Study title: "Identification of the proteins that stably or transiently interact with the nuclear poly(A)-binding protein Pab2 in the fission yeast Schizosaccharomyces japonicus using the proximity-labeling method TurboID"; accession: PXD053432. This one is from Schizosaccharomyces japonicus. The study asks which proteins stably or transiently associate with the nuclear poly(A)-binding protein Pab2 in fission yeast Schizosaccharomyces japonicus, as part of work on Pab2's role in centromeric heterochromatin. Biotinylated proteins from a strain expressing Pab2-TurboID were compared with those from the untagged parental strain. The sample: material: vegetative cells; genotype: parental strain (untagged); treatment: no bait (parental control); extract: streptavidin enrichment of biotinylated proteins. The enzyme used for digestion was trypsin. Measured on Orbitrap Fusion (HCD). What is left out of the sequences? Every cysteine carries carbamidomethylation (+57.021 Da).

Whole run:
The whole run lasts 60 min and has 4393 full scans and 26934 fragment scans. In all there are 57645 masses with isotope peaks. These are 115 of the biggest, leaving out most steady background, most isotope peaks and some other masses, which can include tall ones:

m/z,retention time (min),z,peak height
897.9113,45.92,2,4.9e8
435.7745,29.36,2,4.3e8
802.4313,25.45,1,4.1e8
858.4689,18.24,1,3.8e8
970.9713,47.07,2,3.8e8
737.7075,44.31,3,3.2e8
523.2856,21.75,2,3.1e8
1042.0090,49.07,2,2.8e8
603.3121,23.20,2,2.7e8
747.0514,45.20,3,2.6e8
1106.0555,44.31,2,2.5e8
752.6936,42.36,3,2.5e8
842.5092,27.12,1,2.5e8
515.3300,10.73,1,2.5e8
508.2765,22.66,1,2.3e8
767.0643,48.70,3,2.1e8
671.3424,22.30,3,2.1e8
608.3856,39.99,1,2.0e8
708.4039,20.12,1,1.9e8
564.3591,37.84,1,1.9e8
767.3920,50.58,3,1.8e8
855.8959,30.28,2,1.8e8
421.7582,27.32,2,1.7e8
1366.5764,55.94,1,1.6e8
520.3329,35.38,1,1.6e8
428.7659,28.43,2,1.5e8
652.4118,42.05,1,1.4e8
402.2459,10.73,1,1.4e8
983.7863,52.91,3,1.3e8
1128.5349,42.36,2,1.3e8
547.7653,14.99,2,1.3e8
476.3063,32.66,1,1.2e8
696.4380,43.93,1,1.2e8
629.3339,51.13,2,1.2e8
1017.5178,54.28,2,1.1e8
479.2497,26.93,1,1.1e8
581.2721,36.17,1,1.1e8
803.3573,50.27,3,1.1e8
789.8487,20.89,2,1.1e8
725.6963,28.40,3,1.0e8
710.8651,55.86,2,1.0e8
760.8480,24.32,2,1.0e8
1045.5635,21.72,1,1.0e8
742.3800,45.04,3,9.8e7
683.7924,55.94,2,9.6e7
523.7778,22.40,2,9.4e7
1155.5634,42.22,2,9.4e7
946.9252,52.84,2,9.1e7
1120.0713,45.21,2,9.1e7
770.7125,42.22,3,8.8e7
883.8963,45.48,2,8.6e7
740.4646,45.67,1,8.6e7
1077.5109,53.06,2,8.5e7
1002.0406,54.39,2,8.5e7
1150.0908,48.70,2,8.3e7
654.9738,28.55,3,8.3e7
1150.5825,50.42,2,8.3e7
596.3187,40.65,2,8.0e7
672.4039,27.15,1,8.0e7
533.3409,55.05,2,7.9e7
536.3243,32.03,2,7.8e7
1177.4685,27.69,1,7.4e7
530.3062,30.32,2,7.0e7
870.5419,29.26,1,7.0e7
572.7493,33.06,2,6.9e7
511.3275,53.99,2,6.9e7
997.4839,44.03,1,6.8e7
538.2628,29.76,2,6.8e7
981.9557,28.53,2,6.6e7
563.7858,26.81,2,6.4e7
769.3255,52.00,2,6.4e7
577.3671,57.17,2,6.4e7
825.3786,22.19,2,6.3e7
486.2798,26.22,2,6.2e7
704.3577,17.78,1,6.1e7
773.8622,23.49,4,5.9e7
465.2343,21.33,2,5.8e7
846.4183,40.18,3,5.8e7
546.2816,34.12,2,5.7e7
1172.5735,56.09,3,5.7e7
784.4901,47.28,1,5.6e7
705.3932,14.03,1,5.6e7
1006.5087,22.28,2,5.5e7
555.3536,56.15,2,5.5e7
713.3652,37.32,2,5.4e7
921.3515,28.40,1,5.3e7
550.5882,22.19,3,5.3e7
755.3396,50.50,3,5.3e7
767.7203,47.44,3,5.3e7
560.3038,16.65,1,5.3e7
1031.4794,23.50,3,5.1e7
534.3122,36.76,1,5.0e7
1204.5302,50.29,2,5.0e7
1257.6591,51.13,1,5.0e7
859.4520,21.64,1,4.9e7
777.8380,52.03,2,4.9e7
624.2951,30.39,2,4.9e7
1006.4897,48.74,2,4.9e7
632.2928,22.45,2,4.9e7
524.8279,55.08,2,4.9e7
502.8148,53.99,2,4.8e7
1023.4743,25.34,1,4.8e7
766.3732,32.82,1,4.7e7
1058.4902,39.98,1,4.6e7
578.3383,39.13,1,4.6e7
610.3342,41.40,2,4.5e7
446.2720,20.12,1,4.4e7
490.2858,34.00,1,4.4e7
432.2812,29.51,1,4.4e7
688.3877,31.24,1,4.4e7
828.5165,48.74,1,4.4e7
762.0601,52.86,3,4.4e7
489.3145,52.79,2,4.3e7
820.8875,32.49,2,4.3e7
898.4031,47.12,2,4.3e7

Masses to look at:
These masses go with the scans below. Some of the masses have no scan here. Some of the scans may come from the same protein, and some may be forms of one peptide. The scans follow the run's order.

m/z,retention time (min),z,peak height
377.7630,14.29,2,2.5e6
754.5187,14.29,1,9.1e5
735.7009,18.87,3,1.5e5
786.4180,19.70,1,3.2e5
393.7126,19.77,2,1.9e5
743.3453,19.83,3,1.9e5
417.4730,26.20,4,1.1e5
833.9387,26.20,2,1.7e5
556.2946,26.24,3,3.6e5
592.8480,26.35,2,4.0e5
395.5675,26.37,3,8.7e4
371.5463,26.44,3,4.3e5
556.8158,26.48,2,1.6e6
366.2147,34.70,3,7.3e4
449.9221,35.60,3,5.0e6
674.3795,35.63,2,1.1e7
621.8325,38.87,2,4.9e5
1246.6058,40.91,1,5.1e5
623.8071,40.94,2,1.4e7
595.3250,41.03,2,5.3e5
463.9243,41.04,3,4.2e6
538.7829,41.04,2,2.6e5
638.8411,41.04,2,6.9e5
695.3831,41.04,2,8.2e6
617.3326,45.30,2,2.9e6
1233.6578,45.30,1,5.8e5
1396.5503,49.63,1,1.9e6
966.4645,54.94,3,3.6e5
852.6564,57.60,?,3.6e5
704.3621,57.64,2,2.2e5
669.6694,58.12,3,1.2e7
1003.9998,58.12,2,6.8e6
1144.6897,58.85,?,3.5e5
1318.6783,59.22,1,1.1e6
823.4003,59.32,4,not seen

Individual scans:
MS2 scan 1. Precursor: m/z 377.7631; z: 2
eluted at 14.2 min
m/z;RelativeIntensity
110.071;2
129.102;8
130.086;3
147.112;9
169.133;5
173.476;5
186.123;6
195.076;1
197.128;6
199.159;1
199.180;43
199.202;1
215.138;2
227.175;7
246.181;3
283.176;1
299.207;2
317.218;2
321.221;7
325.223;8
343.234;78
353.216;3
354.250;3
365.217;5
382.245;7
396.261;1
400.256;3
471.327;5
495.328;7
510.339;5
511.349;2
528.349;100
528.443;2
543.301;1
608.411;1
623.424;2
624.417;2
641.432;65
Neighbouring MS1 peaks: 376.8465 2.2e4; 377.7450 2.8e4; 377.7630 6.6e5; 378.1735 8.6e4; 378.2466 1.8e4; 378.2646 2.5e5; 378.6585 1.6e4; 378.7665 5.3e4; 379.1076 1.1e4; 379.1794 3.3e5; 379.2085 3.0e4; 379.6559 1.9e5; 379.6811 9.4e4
Fragment ions: y1 (147.112), y2 (246.181), y3 (343.234), y4 (471.327), y5 (528.349), y6 (641.432), y6(2+) (321.221), b2 (227.175), b6 (608.411), y1-18 (129.102), y1-17 (130.086), y3-18 (325.223), a2 (199.180), int. PV-28 (169.133), int. GK (186.123), int. PV (197.128), int. GKP (283.176), int. LGK (299.207), int. GKPV (382.245), int. LGKP (396.261)
Top candidate: LLGKPVK
Posterior probability: 99%

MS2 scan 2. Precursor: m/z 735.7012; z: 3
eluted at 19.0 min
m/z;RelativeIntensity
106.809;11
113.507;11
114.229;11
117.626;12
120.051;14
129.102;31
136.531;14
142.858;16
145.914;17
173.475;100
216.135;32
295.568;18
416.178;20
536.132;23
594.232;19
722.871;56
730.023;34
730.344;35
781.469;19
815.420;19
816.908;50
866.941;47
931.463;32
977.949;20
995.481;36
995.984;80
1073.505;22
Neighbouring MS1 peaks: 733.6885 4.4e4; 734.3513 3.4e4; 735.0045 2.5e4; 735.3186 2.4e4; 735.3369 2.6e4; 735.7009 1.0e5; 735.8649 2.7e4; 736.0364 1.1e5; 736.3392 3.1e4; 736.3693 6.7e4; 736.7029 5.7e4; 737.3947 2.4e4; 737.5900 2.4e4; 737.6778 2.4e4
Fragment ions: y14(2+) (722.871), y16(2+) (816.908), y19(2+) (995.481), b2 (216.135), y1-18 (129.102), parent-17(3+) (730.023), y19(2+)+i (995.984)
Top candidate: SKEEVSTPATAATEKDEAVNK
Posterior probability: 60%
Could also be: anything else (prob. 40%)

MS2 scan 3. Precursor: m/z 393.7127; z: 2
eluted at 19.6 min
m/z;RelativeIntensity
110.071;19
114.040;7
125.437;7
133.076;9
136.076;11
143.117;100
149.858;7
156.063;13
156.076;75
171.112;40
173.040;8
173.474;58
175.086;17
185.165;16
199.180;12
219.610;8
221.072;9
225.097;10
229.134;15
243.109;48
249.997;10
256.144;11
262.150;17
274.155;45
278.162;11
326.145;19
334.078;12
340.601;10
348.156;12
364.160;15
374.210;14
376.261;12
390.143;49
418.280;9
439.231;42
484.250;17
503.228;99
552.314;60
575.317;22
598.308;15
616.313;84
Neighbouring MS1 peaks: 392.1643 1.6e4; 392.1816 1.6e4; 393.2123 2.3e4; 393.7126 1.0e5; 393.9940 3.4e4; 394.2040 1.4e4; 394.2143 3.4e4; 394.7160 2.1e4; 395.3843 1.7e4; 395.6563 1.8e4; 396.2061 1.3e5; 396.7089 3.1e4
Fragment ions: y1 (156.076), y2 (243.109), y3 (390.143), y4 (503.228), y5 (616.313), b2 (171.112), y2-18 (225.097), y3-64 (326.145), y4-64 (439.231), y5-64 (552.314), a2 (143.117), int. LM[Oxidation]S (348.156), int. ILM[Oxidation] (374.210), imm H (110.071)
Top candidate: AVILM[Oxidation]SH
Posterior probability: 99%

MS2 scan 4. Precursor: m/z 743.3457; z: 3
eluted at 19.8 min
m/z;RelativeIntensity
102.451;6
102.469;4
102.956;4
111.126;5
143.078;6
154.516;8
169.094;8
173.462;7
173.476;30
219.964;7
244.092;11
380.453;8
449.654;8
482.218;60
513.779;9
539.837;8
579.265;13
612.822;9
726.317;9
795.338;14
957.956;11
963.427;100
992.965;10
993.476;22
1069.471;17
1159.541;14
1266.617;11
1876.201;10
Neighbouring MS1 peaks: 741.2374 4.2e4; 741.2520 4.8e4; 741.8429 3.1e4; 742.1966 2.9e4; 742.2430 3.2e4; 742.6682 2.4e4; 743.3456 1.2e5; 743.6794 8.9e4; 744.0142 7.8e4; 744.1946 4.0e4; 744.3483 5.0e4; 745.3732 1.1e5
Fragment ions: y5 (579.265), y7 (795.338), y9 (963.427), y9(2+) (482.218), y11 (1159.541), y19(2+) (992.965), b2 (244.092), b10 (1069.471)
Top candidate: NEAEEEKPAAPVPASEESSEK
Posterior probability: 90%

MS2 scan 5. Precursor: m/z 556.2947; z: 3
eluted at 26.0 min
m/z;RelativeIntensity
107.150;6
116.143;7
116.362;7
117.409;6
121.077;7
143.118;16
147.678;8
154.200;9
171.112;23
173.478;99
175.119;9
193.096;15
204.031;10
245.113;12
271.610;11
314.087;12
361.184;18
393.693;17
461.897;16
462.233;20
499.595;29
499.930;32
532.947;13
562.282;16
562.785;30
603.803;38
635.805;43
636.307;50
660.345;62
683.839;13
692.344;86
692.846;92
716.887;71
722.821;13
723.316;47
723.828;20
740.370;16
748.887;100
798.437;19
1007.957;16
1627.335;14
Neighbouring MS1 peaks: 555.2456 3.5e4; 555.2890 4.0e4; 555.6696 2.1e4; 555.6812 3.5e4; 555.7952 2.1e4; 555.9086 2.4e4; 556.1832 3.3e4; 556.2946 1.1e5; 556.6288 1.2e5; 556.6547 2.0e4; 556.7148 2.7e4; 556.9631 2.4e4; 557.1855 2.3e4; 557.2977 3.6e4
Fragment ions: y1 (175.119), y3 (361.184), y7(2+) (393.693), y10(2+) (562.282), y11(2+) (635.805), y12(2+) (692.344), y12(3+) (461.897), y13(2+) (748.887), y13(3+) (499.595), b2 (171.112), y11-64(2+) (603.803), y12-64(2+) (660.345), y12-17(2+) (683.839), y13-64(2+) (716.887), y13-17(2+) (740.370), a2 (143.118), y12(3+)+i (462.233), y13(3+)+i (499.930), y11(2+)+i (636.307), y12(2+)+i (692.846)
Top candidate: AVILM[Oxidation]SHLGRPN[Deamidated]GER
Posterior probability: 95%

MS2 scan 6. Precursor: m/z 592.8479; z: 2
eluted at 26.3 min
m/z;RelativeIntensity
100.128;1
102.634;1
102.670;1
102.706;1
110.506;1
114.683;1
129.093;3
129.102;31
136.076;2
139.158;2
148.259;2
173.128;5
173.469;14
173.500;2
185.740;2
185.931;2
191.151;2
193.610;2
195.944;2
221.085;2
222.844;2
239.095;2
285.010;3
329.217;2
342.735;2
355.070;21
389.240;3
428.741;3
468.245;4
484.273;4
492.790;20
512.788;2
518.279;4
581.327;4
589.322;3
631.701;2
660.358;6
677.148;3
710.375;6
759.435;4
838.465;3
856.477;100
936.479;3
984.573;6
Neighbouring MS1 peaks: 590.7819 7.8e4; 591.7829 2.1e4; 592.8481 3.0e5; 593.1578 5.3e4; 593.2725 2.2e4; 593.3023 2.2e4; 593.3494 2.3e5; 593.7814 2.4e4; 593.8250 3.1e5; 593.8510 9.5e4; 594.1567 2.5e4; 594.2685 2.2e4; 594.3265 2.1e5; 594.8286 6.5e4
Fragment ions: y3 (389.240), y4 (518.279), y5 (589.322), y6 (660.358), y7 (759.435), y8 (856.477), y8(2+) (428.741), y9 (984.573), y9(2+) (492.790), b3 (329.217), y1-18 (129.102), y8-18 (838.465), y9-17(2+) (484.273), a2 (173.128), int. PVAAE (468.245), int. PVAAEL (581.327)
Top candidate: SLKPVAAELEK
Posterior probability: 99%

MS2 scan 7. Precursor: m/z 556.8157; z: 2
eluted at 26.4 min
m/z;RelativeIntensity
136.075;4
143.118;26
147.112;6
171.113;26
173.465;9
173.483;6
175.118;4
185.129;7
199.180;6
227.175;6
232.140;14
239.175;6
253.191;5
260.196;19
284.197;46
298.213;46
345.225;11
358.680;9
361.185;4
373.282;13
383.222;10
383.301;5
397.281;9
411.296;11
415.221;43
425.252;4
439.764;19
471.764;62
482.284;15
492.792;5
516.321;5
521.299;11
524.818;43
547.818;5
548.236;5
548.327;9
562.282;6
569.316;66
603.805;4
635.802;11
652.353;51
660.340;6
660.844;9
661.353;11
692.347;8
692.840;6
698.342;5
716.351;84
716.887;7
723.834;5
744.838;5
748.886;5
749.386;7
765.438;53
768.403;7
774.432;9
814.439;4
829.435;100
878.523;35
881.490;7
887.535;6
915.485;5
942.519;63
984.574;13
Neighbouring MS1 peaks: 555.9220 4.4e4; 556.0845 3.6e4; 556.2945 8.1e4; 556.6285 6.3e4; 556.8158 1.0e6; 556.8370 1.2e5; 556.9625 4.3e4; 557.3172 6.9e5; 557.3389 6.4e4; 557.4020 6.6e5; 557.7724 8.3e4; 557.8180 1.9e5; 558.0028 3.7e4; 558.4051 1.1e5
Relative to scan 3, this peptide measures about 326.21 Da heavier. Shared peaks include that scan's b2. Moved by the same mass: that scan's y1 to 482.284 (y4 here), y2 to 569.316 (y5 here), y3 to 716.351 (y6 here), y4 to 829.435 (y7 here), y5 to 942.519 (y8 here).
Fragment ions: y1 (175.118), y2 (232.140), y3 (345.225), y4 (482.284), y5 (569.316), y6 (716.351), y6(2+) (358.680), y7 (829.435), y7(2+) (415.221), y8 (942.519), y8(2+) (471.764), y9(2+) (521.299), b2 (171.113), b3 (284.197), b4 (397.281), b7 (768.403), b8 (881.490), y6-64 (652.353), y6-18 (698.342), y7-64 (765.438), y7-64(2+) (383.222), y8-64 (878.523), y8-64(2+) (439.764), a2 (143.118), parent-64(2+) (524.818), int. IL-28 (199.180), int. IL (227.175)
Top candidate: AVILM[Oxidation]SHLGR
Posterior probability: 99%

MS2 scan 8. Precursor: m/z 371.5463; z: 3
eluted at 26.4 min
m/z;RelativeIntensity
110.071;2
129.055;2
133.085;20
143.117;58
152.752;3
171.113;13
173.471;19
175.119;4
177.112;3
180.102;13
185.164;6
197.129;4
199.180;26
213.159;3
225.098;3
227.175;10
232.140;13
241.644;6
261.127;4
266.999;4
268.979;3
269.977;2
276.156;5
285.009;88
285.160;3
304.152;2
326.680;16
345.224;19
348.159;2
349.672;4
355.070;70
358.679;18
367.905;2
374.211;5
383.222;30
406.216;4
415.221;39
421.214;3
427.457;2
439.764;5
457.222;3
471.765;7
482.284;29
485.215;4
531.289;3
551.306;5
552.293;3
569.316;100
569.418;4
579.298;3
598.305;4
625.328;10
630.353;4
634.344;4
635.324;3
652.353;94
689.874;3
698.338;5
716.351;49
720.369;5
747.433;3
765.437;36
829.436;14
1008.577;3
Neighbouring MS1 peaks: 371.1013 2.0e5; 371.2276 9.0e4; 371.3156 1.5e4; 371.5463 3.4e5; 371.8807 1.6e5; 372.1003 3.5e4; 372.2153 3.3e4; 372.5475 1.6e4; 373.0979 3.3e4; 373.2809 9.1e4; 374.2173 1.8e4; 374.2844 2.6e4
The same neutral mass as scan 7, at another charge and at about the same time. The peaks in common include that scan's y3, y4, y5, y6, y6(2+), y7, y7(2+) and y8(2+).
Fragment ions: y1 (175.119), y2 (232.140), y3 (345.224), y4 (482.284), y4(2+) (241.644), y5 (569.316), y5(2+) (285.160), y6 (716.351), y6(2+) (358.679), y7 (829.436), y7(2+) (415.221), y8(2+) (471.765), b2 (171.113), y5-18 (551.306), y5-17 (552.293), y5-18(2+) (276.156), y6-64 (652.353), y6-18 (698.338), y6-64(2+) (326.680), y6-18(2+) (349.672), y7-64 (765.437), y7-64(2+) (383.222), y7-18(2+) (406.216), y8-64(2+) (439.764), a2 (143.117), int. VI-28 (185.164), int. IL-28 (199.180), int. VI (213.159), int. SH (225.098), int. IL (227.175), int. LM[Oxidation] (261.127), int. LM[Oxidation]S (348.159), int. ILM[Oxidation] (374.211), int. LM[Oxidation]SH (485.215), imm H (110.071)
Top candidate: AVILM[Oxidation]SHLGR
Posterior probability: 99%

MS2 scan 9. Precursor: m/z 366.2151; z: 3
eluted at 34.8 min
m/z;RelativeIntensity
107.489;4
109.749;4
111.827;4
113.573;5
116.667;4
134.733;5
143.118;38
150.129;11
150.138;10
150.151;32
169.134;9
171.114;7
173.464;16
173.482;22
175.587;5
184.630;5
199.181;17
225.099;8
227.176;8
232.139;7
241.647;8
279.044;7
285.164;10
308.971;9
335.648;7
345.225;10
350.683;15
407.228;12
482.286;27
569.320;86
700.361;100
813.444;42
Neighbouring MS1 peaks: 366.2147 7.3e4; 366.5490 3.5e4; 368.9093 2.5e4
Compared with scan 7, this peptide measures about 15.99 Da lighter. Shared peaks include that scan's b2, y2, y3, y4 and y5. Moved by the same mass, divided by the ion's charge: scan 7's y6 to 700.361, y6(2+) to 350.683, y7 to 813.444, y7(2+) to 407.228.
Fragment ions: y2 (232.139), y3 (345.225), y4 (482.286), y4(2+) (241.647), y5 (569.320), y5(2+) (285.164), y6 (700.361), y6(2+) (350.683), y7 (813.444), y7(2+) (407.228), b2 (171.114), a2 (143.118), int. IL-28 (199.181), int. SH (225.099), int. IL (227.176)
Top candidate: AVILMSHLGR
Posterior probability: 99%

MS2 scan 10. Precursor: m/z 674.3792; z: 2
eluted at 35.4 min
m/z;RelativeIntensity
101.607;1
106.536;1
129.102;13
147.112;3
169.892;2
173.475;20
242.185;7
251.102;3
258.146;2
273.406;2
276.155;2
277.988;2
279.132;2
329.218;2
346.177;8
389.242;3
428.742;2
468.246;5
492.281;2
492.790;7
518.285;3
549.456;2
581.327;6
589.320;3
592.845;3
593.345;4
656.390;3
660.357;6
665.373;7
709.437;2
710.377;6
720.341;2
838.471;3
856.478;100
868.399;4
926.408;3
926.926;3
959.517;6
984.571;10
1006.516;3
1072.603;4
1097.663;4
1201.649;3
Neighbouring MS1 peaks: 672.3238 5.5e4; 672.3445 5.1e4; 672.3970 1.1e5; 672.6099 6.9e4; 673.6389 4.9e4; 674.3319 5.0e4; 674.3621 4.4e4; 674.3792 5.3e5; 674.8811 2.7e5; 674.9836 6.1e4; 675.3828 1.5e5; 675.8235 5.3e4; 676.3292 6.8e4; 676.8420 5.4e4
Relative to scan 6, this peptide measures about 163.06 Da heavier. Shared peaks include scan 6's y3, y4, y5, y6, y8, y8(2+), y9 and y9(2+). Moved by the same mass: that scan's b3 to 492.281 (b4 here).
Fragment ions: y1 (147.112), y2 (276.155), y3 (389.242), y4 (518.285), y5 (589.320), y6 (660.357), y8 (856.478), y8(2+) (428.742), y9 (984.571), y9(2+) (492.790), y10 (1097.663), y11(2+) (592.845), b2 (251.102), b4 (492.281), b9 (959.517), b10 (1072.603), b11 (1201.649), y1-18 (129.102), y2-18 (258.146), y8-18 (838.471), b3-18 (346.177), parent-18(2+) (665.373), int. LK (242.185), int. SLK (329.218), int. PVAAE (468.246), int. PVAAEL (581.327), y11(2+)+i (593.345)
Top candidate: YSLKPVAAELEK
Posterior probability: 99%

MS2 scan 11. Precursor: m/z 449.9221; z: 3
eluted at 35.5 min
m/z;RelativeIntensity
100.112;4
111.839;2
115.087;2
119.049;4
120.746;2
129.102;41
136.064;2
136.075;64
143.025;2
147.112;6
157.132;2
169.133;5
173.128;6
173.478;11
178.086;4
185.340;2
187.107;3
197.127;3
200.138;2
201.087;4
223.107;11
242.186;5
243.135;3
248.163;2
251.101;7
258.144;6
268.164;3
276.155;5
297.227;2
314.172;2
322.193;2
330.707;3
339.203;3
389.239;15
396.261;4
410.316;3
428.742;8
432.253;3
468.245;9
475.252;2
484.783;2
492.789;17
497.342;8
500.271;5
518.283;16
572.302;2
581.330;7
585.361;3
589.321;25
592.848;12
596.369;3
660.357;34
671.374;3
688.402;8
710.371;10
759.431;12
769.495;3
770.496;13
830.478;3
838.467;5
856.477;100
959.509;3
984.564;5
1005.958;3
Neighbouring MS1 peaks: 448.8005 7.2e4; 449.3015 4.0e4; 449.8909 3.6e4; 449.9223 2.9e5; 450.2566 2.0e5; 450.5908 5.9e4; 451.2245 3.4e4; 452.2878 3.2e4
The same neutral mass as scan 10, in a different charge state and at about the same time. Shared peaks include that scan's y4, y5, y6, y8, y8(2+), y9, y9(2+) and y11(2+).
Fragment ions: y1 (147.112), y2 (276.155), y3 (389.239), y4 (518.283), y5 (589.321), y6 (660.357), y8 (856.477), y8(2+) (428.742), y9 (984.564), y9(2+) (492.789), y11(2+) (592.848), b2 (251.101), b6 (688.402), b7 (759.431), b8 (830.478), b9 (959.509), y1-18 (129.102), y2-18 (258.144), y4-18 (500.271), y8-18 (838.467), b4-17 (475.252), b5-17 (572.302), b6-17 (671.374), a2 (223.107), int. PV-28 (169.133), int. PV (197.127), int. AE (201.087), int. LK (242.186), int. EL (243.135), int. PVA (268.164), int. AEL (314.172), int. PVAA (339.203), int. KPVA (396.261), int. PVAAE (468.245), int. PVAAEL (581.330), imm Y (136.075)
Top candidate: YSLKPVAAELEK
Posterior probability: 99%

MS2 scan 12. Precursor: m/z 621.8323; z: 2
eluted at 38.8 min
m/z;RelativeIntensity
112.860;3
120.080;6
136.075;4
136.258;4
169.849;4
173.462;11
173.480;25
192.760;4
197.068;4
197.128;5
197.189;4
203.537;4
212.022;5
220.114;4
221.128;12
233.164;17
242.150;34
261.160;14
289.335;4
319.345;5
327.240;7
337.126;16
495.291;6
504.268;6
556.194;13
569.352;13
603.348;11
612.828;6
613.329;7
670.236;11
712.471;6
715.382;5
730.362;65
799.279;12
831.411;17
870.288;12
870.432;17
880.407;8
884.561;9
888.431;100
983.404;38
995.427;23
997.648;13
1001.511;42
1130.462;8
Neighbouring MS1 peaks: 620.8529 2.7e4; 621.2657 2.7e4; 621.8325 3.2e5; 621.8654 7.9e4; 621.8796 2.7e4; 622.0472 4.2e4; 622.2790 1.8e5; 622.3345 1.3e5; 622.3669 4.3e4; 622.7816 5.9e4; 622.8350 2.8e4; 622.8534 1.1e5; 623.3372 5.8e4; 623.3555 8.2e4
Fragment ions: y4 (504.268), y6 (730.362), y7 (831.411), y8 (888.431), y9 (1001.511), b3 (242.150), b6-18 (495.291), parent-18(2+) (612.828), parent-18(2+)+i (613.329)
Top candidate: AGLLGTPEDLEK
Posterior probability: 90%

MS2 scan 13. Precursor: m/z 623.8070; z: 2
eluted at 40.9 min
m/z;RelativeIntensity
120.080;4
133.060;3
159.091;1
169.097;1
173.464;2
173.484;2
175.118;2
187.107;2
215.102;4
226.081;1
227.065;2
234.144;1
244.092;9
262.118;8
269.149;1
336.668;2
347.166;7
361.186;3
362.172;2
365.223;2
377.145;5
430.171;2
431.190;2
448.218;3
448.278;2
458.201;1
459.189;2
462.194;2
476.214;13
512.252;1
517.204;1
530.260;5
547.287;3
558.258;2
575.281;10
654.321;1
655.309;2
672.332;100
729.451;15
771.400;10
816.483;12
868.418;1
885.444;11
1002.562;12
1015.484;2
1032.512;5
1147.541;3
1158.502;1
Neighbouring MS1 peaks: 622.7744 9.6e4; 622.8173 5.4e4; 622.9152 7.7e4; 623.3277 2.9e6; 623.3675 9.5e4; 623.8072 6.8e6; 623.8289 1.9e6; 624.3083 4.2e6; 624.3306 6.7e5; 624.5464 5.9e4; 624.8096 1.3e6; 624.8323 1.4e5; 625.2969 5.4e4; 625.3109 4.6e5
Fragment ions: y1 (175.118), y3 (347.166), y4 (462.194), y6(2+) (336.668), y7 (771.400), y8 (885.444), y9 (1032.512), y10 (1147.541), b2 (215.102), b3 (362.172), b4 (476.214), b5 (575.281), b6 (672.332), y8-17 (868.418), y9-17 (1015.484), b4-18 (458.201), b4-17 (459.189), b5-17 (558.258), b6-18 (654.321), b6-17 (655.309), a2 (187.107), a4 (448.218), a5 (547.287), int. FN (262.118), int. FNV (361.186), int. DFN (377.145), imm F (120.080)
Top candidate: VDFNVPLDGDR
Posterior probability: 99%
Likely also present: DQWSPALTISK [z=2] - y2 (234.144), b2 (244.092), b3 (430.171), y4 (448.278), b4 (517.204), y7 (729.451), y8 (816.483), y9 (1002.562)

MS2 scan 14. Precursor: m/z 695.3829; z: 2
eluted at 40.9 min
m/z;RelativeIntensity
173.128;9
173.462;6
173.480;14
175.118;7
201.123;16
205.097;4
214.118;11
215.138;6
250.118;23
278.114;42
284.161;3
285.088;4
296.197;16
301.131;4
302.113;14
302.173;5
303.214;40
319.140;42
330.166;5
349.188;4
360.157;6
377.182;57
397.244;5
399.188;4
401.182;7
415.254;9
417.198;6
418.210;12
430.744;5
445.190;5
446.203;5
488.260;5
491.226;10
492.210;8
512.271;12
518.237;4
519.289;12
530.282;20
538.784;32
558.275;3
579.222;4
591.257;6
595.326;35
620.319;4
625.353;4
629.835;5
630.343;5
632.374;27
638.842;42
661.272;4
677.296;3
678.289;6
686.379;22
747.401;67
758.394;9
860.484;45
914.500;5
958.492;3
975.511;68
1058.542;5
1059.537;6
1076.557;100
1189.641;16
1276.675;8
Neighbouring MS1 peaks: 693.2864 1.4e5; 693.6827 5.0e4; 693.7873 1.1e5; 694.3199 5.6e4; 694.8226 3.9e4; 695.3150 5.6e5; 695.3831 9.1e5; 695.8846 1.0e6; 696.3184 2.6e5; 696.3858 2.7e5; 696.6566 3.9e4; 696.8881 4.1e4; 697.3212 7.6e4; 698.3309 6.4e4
Fragment ions: y1 (175.118), y2 (303.214), y4 (519.289), y5 (632.374), y6 (747.401), y7 (860.484), y7(2+) (430.744), y8 (975.511), y8(2+) (488.260), y9 (1076.557), y9(2+) (538.784), y10 (1189.641), y10(2+) (595.326), y11 (1276.675), y11(2+) (638.842), b2 (201.123), b4 (415.254), b5 (530.282), b7 (758.394), y8-17 (958.492), y9-18 (1058.542), y9-17 (1059.537), y11-18(2+) (629.835), b3-18 (296.197), b4-18 (397.244), b5-18 (512.271), b6-18 (625.353), a2 (173.128), parent-18(2+) (686.379), int. IT (215.138), int. SIT-18 (284.161), int. SIT (302.173), int. ITD (330.166), int. SITD (417.198), int. TDID (445.190)
Top candidate: LSITDIDLTDKR
Posterior probability: 99%

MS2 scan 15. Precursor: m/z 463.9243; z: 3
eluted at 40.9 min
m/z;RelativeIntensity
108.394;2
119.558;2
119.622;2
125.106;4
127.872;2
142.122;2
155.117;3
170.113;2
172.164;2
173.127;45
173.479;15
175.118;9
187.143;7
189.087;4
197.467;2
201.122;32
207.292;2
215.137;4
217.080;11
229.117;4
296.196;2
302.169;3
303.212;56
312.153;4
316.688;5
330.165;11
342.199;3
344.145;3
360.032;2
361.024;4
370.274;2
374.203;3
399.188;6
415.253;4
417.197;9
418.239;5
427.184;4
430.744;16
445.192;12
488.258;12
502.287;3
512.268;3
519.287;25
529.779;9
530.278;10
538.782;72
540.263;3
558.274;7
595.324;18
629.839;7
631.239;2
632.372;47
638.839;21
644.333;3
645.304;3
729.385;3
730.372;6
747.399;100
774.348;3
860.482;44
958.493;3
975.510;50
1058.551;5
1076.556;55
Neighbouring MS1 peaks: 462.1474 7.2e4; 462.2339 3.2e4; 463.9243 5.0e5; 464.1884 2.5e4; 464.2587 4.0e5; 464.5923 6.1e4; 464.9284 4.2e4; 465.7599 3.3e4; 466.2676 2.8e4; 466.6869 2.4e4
Same neutral mass as scan 14, at another charge and at about the same time. The peaks in common include scan 14's y7, y7(2+), y8, y8(2+), y9, y9(2+), y10(2+) and y11(2+).
Fragment ions: y1 (175.118), y2 (303.212), y3 (418.239), y4 (519.287), y5 (632.372), y5(2+) (316.688), y6 (747.399), y6(2+) (374.203), y7 (860.482), y7(2+) (430.744), y8 (975.510), y8(2+) (488.258), y9 (1076.556), y9(2+) (538.782), y10(2+) (595.324), y11(2+) (638.839), b2 (201.122), b4 (415.253), b5 (530.278), y6-18 (729.385), y6-17 (730.372), y9-18 (1058.551), y9-18(2+) (529.779), y11-18(2+) (629.839), b3-18 (296.196), b5-18 (512.268), a2 (173.127), a5 (502.287), int. IT-28 (187.143), int. TD-28 (189.087), int. IT (215.137), int. TD (217.080), int. DI (229.117), int. SIT (302.169), int. ITD-18 (312.153), int. ITD (330.165), int. IDL (342.199), int. DID (344.145), int. SITD (417.197), int. TDID (445.192)
Top candidate: LSITDIDLTDKR
Posterior probability: 99%

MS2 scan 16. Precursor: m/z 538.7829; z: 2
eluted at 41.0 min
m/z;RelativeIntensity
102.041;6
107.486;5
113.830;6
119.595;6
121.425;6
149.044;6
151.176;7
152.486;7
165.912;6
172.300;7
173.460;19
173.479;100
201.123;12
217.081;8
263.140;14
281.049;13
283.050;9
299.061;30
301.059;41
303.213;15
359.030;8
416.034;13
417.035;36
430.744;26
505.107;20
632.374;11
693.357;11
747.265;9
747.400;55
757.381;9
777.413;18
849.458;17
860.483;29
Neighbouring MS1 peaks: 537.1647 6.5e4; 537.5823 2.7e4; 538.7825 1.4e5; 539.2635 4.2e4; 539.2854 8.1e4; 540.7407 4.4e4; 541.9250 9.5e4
Against scan 15, the neutral mass is about 313.20 Da lighter. The two peak together, so the shorter may have broken off the longer in the ion source. Recurring here: that scan's y2, y5, y6, y7 and y7(2+). Shifted by that mass: scan 15's b5 to 217.081 (b2 here).
Fragment ions: y2 (303.213), y5 (632.374), y6 (747.400), y7 (860.483), y7(2+) (430.744), b2 (217.081)
Top candidate: TDIDLTDKR
Posterior probability: 98%

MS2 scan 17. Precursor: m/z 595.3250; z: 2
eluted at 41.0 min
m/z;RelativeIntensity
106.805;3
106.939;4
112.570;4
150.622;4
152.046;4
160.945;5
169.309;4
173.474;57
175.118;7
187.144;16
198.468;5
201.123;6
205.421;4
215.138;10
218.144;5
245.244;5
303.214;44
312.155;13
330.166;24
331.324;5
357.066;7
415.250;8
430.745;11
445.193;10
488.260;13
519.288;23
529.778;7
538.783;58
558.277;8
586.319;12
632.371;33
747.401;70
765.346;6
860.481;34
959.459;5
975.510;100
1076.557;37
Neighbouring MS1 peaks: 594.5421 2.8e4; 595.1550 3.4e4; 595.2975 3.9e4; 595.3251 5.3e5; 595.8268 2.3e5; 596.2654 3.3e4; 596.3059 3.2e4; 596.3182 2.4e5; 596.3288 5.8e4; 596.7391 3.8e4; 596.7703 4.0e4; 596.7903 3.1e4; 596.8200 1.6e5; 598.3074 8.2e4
Compared with scan 16, the neutral mass is about 113.08 Da heavier. The two peak together, so the shorter may have broken off the longer in the ion source. Shared peaks include scan 16's y2, y5, y6, y7 and y7(2+). Moved by the same mass: scan 16's b2 to 330.166 (b3 here).
Fragment ions: y1 (175.118), y2 (303.214), y4 (519.288), y5 (632.371), y6 (747.401), y7 (860.481), y7(2+) (430.745), y8 (975.510), y8(2+) (488.260), y9 (1076.557), y9(2+) (538.783), b2 (215.138), b3 (330.166), b5 (558.277), y9-18(2+) (529.778), b3-18 (312.155), a2 (187.144), parent-18(2+) (586.319), int. TDID (445.193)
Top candidate: ITDIDLTDKR
Posterior probability: 99%

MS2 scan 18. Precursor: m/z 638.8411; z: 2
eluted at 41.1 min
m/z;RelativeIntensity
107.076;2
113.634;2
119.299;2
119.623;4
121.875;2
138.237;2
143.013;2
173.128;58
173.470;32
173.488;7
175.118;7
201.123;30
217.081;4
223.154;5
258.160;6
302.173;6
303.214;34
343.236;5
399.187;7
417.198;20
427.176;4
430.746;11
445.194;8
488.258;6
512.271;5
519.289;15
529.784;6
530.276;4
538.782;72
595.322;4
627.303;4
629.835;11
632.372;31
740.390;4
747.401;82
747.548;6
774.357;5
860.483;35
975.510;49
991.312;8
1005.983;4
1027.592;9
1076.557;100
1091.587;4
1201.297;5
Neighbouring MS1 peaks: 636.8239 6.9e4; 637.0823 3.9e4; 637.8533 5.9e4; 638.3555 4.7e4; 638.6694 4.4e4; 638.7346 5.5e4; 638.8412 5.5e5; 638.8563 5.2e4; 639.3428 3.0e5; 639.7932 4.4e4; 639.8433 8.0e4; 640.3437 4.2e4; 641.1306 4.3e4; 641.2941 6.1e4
Relative to scan 17, the neutral mass is about 87.03 Da heavier. The two peak together, so the shorter may have broken off the longer in the ion source. Recurring here: scan 17's y5, y6, y7, y7(2+), y8, y8(2+), y9 and y9(2+). Shifted by that mass: scan 17's b2 to 302.173 (b3 here), b3 to 417.198 (b4 here).
Fragment ions: y1 (175.118), y2 (303.214), y4 (519.289), y5 (632.372), y6 (747.401), y7 (860.483), y7(2+) (430.746), y8 (975.510), y8(2+) (488.258), y9 (1076.557), y9(2+) (538.782), y10(2+) (595.322), b2 (201.123), b3 (302.173), b4 (417.198), b5 (530.276), b4-18 (399.187), b5-18 (512.271), b6-18 (627.303), b7-18 (740.390), a2 (173.128), parent-18(2+) (629.835), int. TD (217.081), int. TDID (445.194)
Top candidate: SITDIDLTDKR
Posterior probability: 99%

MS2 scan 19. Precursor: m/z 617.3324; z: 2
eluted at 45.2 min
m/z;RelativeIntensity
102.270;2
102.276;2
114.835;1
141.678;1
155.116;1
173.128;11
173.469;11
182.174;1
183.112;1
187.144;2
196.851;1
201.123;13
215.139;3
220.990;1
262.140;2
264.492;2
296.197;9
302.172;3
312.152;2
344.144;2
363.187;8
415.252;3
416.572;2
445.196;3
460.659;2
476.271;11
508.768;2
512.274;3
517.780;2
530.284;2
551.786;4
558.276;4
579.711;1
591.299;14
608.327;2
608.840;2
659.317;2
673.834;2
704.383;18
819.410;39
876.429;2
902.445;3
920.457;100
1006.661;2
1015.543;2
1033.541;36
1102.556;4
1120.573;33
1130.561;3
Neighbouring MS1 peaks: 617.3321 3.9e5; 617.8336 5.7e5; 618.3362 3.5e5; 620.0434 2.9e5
Compared with scan 15, the neutral mass is about 156.10 Da lighter. The peaks in common include that scan's b2, b4 and b5. Moved by the same mass: that scan's y3 to 262.140 (y2 here), y4 to 363.187 (y3 here), y5 to 476.271 (y4 here), y6 to 591.299 (y5 here), y7 to 704.383 (y6 here).
Fragment ions: y2 (262.140), y3 (363.187), y4 (476.271), y5 (591.299), y6 (704.383), y7 (819.410), y8 (920.457), y9 (1033.541), y10 (1120.573), b2 (201.123), b4 (415.252), b5 (530.284), y8-18 (902.445), y10-18 (1102.556), y10-18(2+) (551.786), b2-18 (183.112), b3-18 (296.197), b5-18 (512.274), a2 (173.128), parent-18(2+) (608.327), int. IT-28 (187.144), int. IT (215.139), int. SIT (302.172), int. DID (344.144), int. TDID (445.196)
Top candidate: LSITDIDLTDK
Posterior probability: 99%

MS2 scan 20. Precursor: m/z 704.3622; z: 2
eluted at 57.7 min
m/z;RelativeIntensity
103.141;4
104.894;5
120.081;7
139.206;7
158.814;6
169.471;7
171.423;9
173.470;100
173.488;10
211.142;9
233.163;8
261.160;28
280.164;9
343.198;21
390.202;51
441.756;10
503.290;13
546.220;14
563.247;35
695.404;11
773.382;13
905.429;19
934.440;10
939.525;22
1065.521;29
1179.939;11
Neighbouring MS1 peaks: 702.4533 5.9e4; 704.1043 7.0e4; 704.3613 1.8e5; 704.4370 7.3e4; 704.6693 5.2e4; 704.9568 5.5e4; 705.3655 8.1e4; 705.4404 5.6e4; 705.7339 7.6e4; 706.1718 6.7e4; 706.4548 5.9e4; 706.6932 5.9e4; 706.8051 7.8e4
Fragment ions: y3 (343.198), y8 (905.429), b2 (261.160), b3 (390.202), b4 (503.290), b9 (1065.521), a2 (233.163), int. PTSYN (563.247), imm F (120.081)
Top candidate: IFEIPTSYNPLN
Posterior probability: 90%

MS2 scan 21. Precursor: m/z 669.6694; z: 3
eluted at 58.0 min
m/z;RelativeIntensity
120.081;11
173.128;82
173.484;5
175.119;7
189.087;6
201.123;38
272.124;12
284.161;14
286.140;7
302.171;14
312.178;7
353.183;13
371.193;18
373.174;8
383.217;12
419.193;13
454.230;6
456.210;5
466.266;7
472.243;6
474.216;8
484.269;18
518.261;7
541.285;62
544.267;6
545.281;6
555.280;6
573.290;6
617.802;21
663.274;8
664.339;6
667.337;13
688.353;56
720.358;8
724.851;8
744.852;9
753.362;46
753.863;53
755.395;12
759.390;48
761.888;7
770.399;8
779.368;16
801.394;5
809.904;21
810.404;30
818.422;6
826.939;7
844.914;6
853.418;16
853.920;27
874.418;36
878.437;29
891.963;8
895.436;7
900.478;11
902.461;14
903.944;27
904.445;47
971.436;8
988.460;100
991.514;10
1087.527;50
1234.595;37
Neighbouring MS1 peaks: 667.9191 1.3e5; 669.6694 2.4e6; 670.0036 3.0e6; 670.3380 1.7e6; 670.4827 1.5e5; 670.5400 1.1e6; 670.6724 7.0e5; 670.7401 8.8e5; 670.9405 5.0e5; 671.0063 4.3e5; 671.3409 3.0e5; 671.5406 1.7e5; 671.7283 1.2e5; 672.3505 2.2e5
Fragment ions: y1 (175.119), y2 (312.178), y3 (383.217), y5 (541.285), y6 (688.353), y7 (759.390), y8 (874.418), y9 (988.460), y10 (1087.527), y10(2+) (544.267), y11 (1234.595), y11(2+) (617.802), y12(2+) (667.337), y13(2+) (724.851), y14(2+) (753.362), y15(2+) (809.904), y16(2+) (853.418), y17(2+) (903.944), b2 (201.123), b3 (302.171), y9-17 (971.436), y14-17(2+) (744.852), y15-17(2+) (801.394), y16-17(2+) (844.914), y17-17(2+) (895.436), b3-18 (284.161), b4-18 (371.193), b8-18 (755.395), b9-18 (902.461), a2 (173.128), int. TS (189.087), int. GDV (272.124), int. LGD (286.140), int. SLGD (373.174), int. GDVF (419.193), imm F (120.081), y14(2+)+i (753.863), y15(2+)+i (810.404), y16(2+)+i (853.920), y17(2+)+i (904.445)
Top candidate: SLTSLGDVFVNDAFGTAHR
Posterior probability: 99%

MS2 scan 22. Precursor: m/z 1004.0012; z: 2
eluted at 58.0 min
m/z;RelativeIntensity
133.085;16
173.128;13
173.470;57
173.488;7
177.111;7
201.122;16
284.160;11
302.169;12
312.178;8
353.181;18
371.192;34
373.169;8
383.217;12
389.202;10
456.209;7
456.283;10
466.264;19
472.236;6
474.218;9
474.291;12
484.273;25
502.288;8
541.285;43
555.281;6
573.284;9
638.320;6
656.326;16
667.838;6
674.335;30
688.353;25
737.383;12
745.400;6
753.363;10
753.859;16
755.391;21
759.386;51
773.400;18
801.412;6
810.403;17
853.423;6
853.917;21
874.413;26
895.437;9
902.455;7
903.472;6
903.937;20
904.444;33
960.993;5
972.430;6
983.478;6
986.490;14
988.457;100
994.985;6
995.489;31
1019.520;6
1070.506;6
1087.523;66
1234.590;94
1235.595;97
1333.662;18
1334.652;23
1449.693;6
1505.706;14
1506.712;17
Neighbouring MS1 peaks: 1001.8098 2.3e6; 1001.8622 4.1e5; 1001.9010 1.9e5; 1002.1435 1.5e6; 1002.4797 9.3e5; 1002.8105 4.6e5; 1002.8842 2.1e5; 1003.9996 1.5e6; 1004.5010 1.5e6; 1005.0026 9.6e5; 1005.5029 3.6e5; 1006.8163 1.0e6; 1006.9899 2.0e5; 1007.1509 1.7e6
Same neutral mass as scan 21, at another charge and at about the same time. The peaks in common include that scan's y7, y8, y9, y10, y11, y14(2+), y16(2+) and y17(2+).
Fragment ions: y2 (312.178), y3 (383.217), y5 (541.285), y6 (688.353), y7 (759.386), y8 (874.413), y9 (988.457), y10 (1087.523), y11 (1234.590), y12 (1333.662), y14 (1505.706), y14(2+) (753.363), y16(2+) (853.423), y17(2+) (903.937), b2 (201.122), b3 (302.169), b4 (389.202), b5 (502.288), b7 (674.335), b8 (773.400), y10-17 (1070.506), y17-17(2+) (895.437), b3-18 (284.160), b4-18 (371.192), b5-18 (484.273), b7-18 (656.326), b8-18 (755.391), b9-18 (902.455), b14-17 (1449.693), b15-17 (1506.712), a2 (173.128), a5 (474.291), parent-18(2+) (994.985), parent-17(2+) (995.489), int. SLGD (373.169), y14(2+)+i (753.859), y17(2+)+i (904.444), y11+i (1235.595)
Top candidate: SLTSLGDVFVNDAFGTAHR
Posterior probability: 99%

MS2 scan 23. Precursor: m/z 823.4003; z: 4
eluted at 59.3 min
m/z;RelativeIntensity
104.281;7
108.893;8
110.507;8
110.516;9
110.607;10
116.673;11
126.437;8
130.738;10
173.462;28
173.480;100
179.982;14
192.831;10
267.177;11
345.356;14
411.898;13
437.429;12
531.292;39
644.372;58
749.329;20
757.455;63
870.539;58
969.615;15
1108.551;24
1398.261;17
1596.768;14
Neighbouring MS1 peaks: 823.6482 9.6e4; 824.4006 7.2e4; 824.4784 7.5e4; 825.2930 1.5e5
Fragment ions: y4 (531.292), y5 (644.372), y6 (757.455), y7 (870.539), y8 (969.615), b6 (749.329)
Top candidate: FLNDCVGPEVEQTCQAATNGEVILLENLR selected as M+1
Posterior probability: 35%
Could also be: FLNDCVGPEVEQTCQAATN[Deamidated]GEVILLENLR (prob. 20%); anything else (prob. 45%)
The 1 Da shift has two readings: isotope or deamidation.

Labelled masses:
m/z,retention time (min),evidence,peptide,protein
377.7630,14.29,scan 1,LLGKPVK,pgk1
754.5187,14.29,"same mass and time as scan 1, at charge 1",LLGKPVK,pgk1
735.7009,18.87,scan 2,SKEEVSTPATAATEKDEAVNK (uncertain),"tcg1, if the peptide is right"
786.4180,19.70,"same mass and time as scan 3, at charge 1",AVILM[Oxidation]SH,pgk1
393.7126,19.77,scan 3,AVILM[Oxidation]SH,pgk1
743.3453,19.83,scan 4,NEAEEEKPAAPVPASEESSEK,tcg1
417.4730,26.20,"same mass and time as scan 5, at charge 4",AVILM[Oxidation]SHLGRPN[Deamidated]GER,pgk1
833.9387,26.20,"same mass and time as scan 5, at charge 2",AVILM[Oxidation]SHLGRPN[Deamidated]GER,pgk1
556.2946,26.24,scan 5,AVILM[Oxidation]SHLGRPN[Deamidated]GER,pgk1
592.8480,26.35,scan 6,SLKPVAAELEK,pgk1
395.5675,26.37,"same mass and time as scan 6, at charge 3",SLKPVAAELEK,pgk1
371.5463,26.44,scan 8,AVILM[Oxidation]SHLGR,pgk1
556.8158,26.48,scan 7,AVILM[Oxidation]SHLGR,pgk1
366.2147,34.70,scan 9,AVILMSHLGR,pgk1
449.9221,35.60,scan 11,YSLKPVAAELEK,pgk1
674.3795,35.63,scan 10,YSLKPVAAELEK,pgk1
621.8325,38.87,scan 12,AGLLGTPEDLEK,odr1
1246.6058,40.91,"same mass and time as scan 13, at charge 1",VDFNVPLDGDR,pgk1
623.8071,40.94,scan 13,VDFNVPLDGDR,pgk1
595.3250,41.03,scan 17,ITDIDLTDKR,pgk1
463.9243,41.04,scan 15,LSITDIDLTDKR,pgk1
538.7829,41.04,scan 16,TDIDLTDKR,pgk1
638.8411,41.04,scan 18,SITDIDLTDKR,pgk1
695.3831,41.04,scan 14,LSITDIDLTDKR,pgk1
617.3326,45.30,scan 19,LSITDIDLTDK,pgk1
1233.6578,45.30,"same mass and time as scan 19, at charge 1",LSITDIDLTDK,pgk1
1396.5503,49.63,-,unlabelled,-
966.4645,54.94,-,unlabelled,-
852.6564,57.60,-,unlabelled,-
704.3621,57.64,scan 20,IFEIPTSYNPLN,odr1
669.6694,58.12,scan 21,SLTSLGDVFVNDAFGTAHR,pgk1
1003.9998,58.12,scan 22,SLTSLGDVFVNDAFGTAHR,pgk1
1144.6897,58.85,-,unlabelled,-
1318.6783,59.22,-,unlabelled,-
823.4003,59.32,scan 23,FLNDCVGPEVEQTCQAATNGEVILLENLR selected as M+1 (only a guess),"pgk1, if the peptide is right"

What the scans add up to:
- Scans 1, 3, 5, 6, 7, 8, 9, 10, 11, 13, 14, 15, 16, 17, 18, 19, 21 and 22: 13 peptides of Phosphoglycerate kinase (pgk1, B6K4U7). These scans cover residues 7-18, 23-33, 57-71, 75-93 and 151-169 of its 415 residues. Scan 23 may belong here too.
- Scans 12 and 20: 2 peptides of Haloacid dehalogenase-like hydrolase (odr1, B6JUX6). These scans cover residues 170-181 and 286-297 of its 297 residues.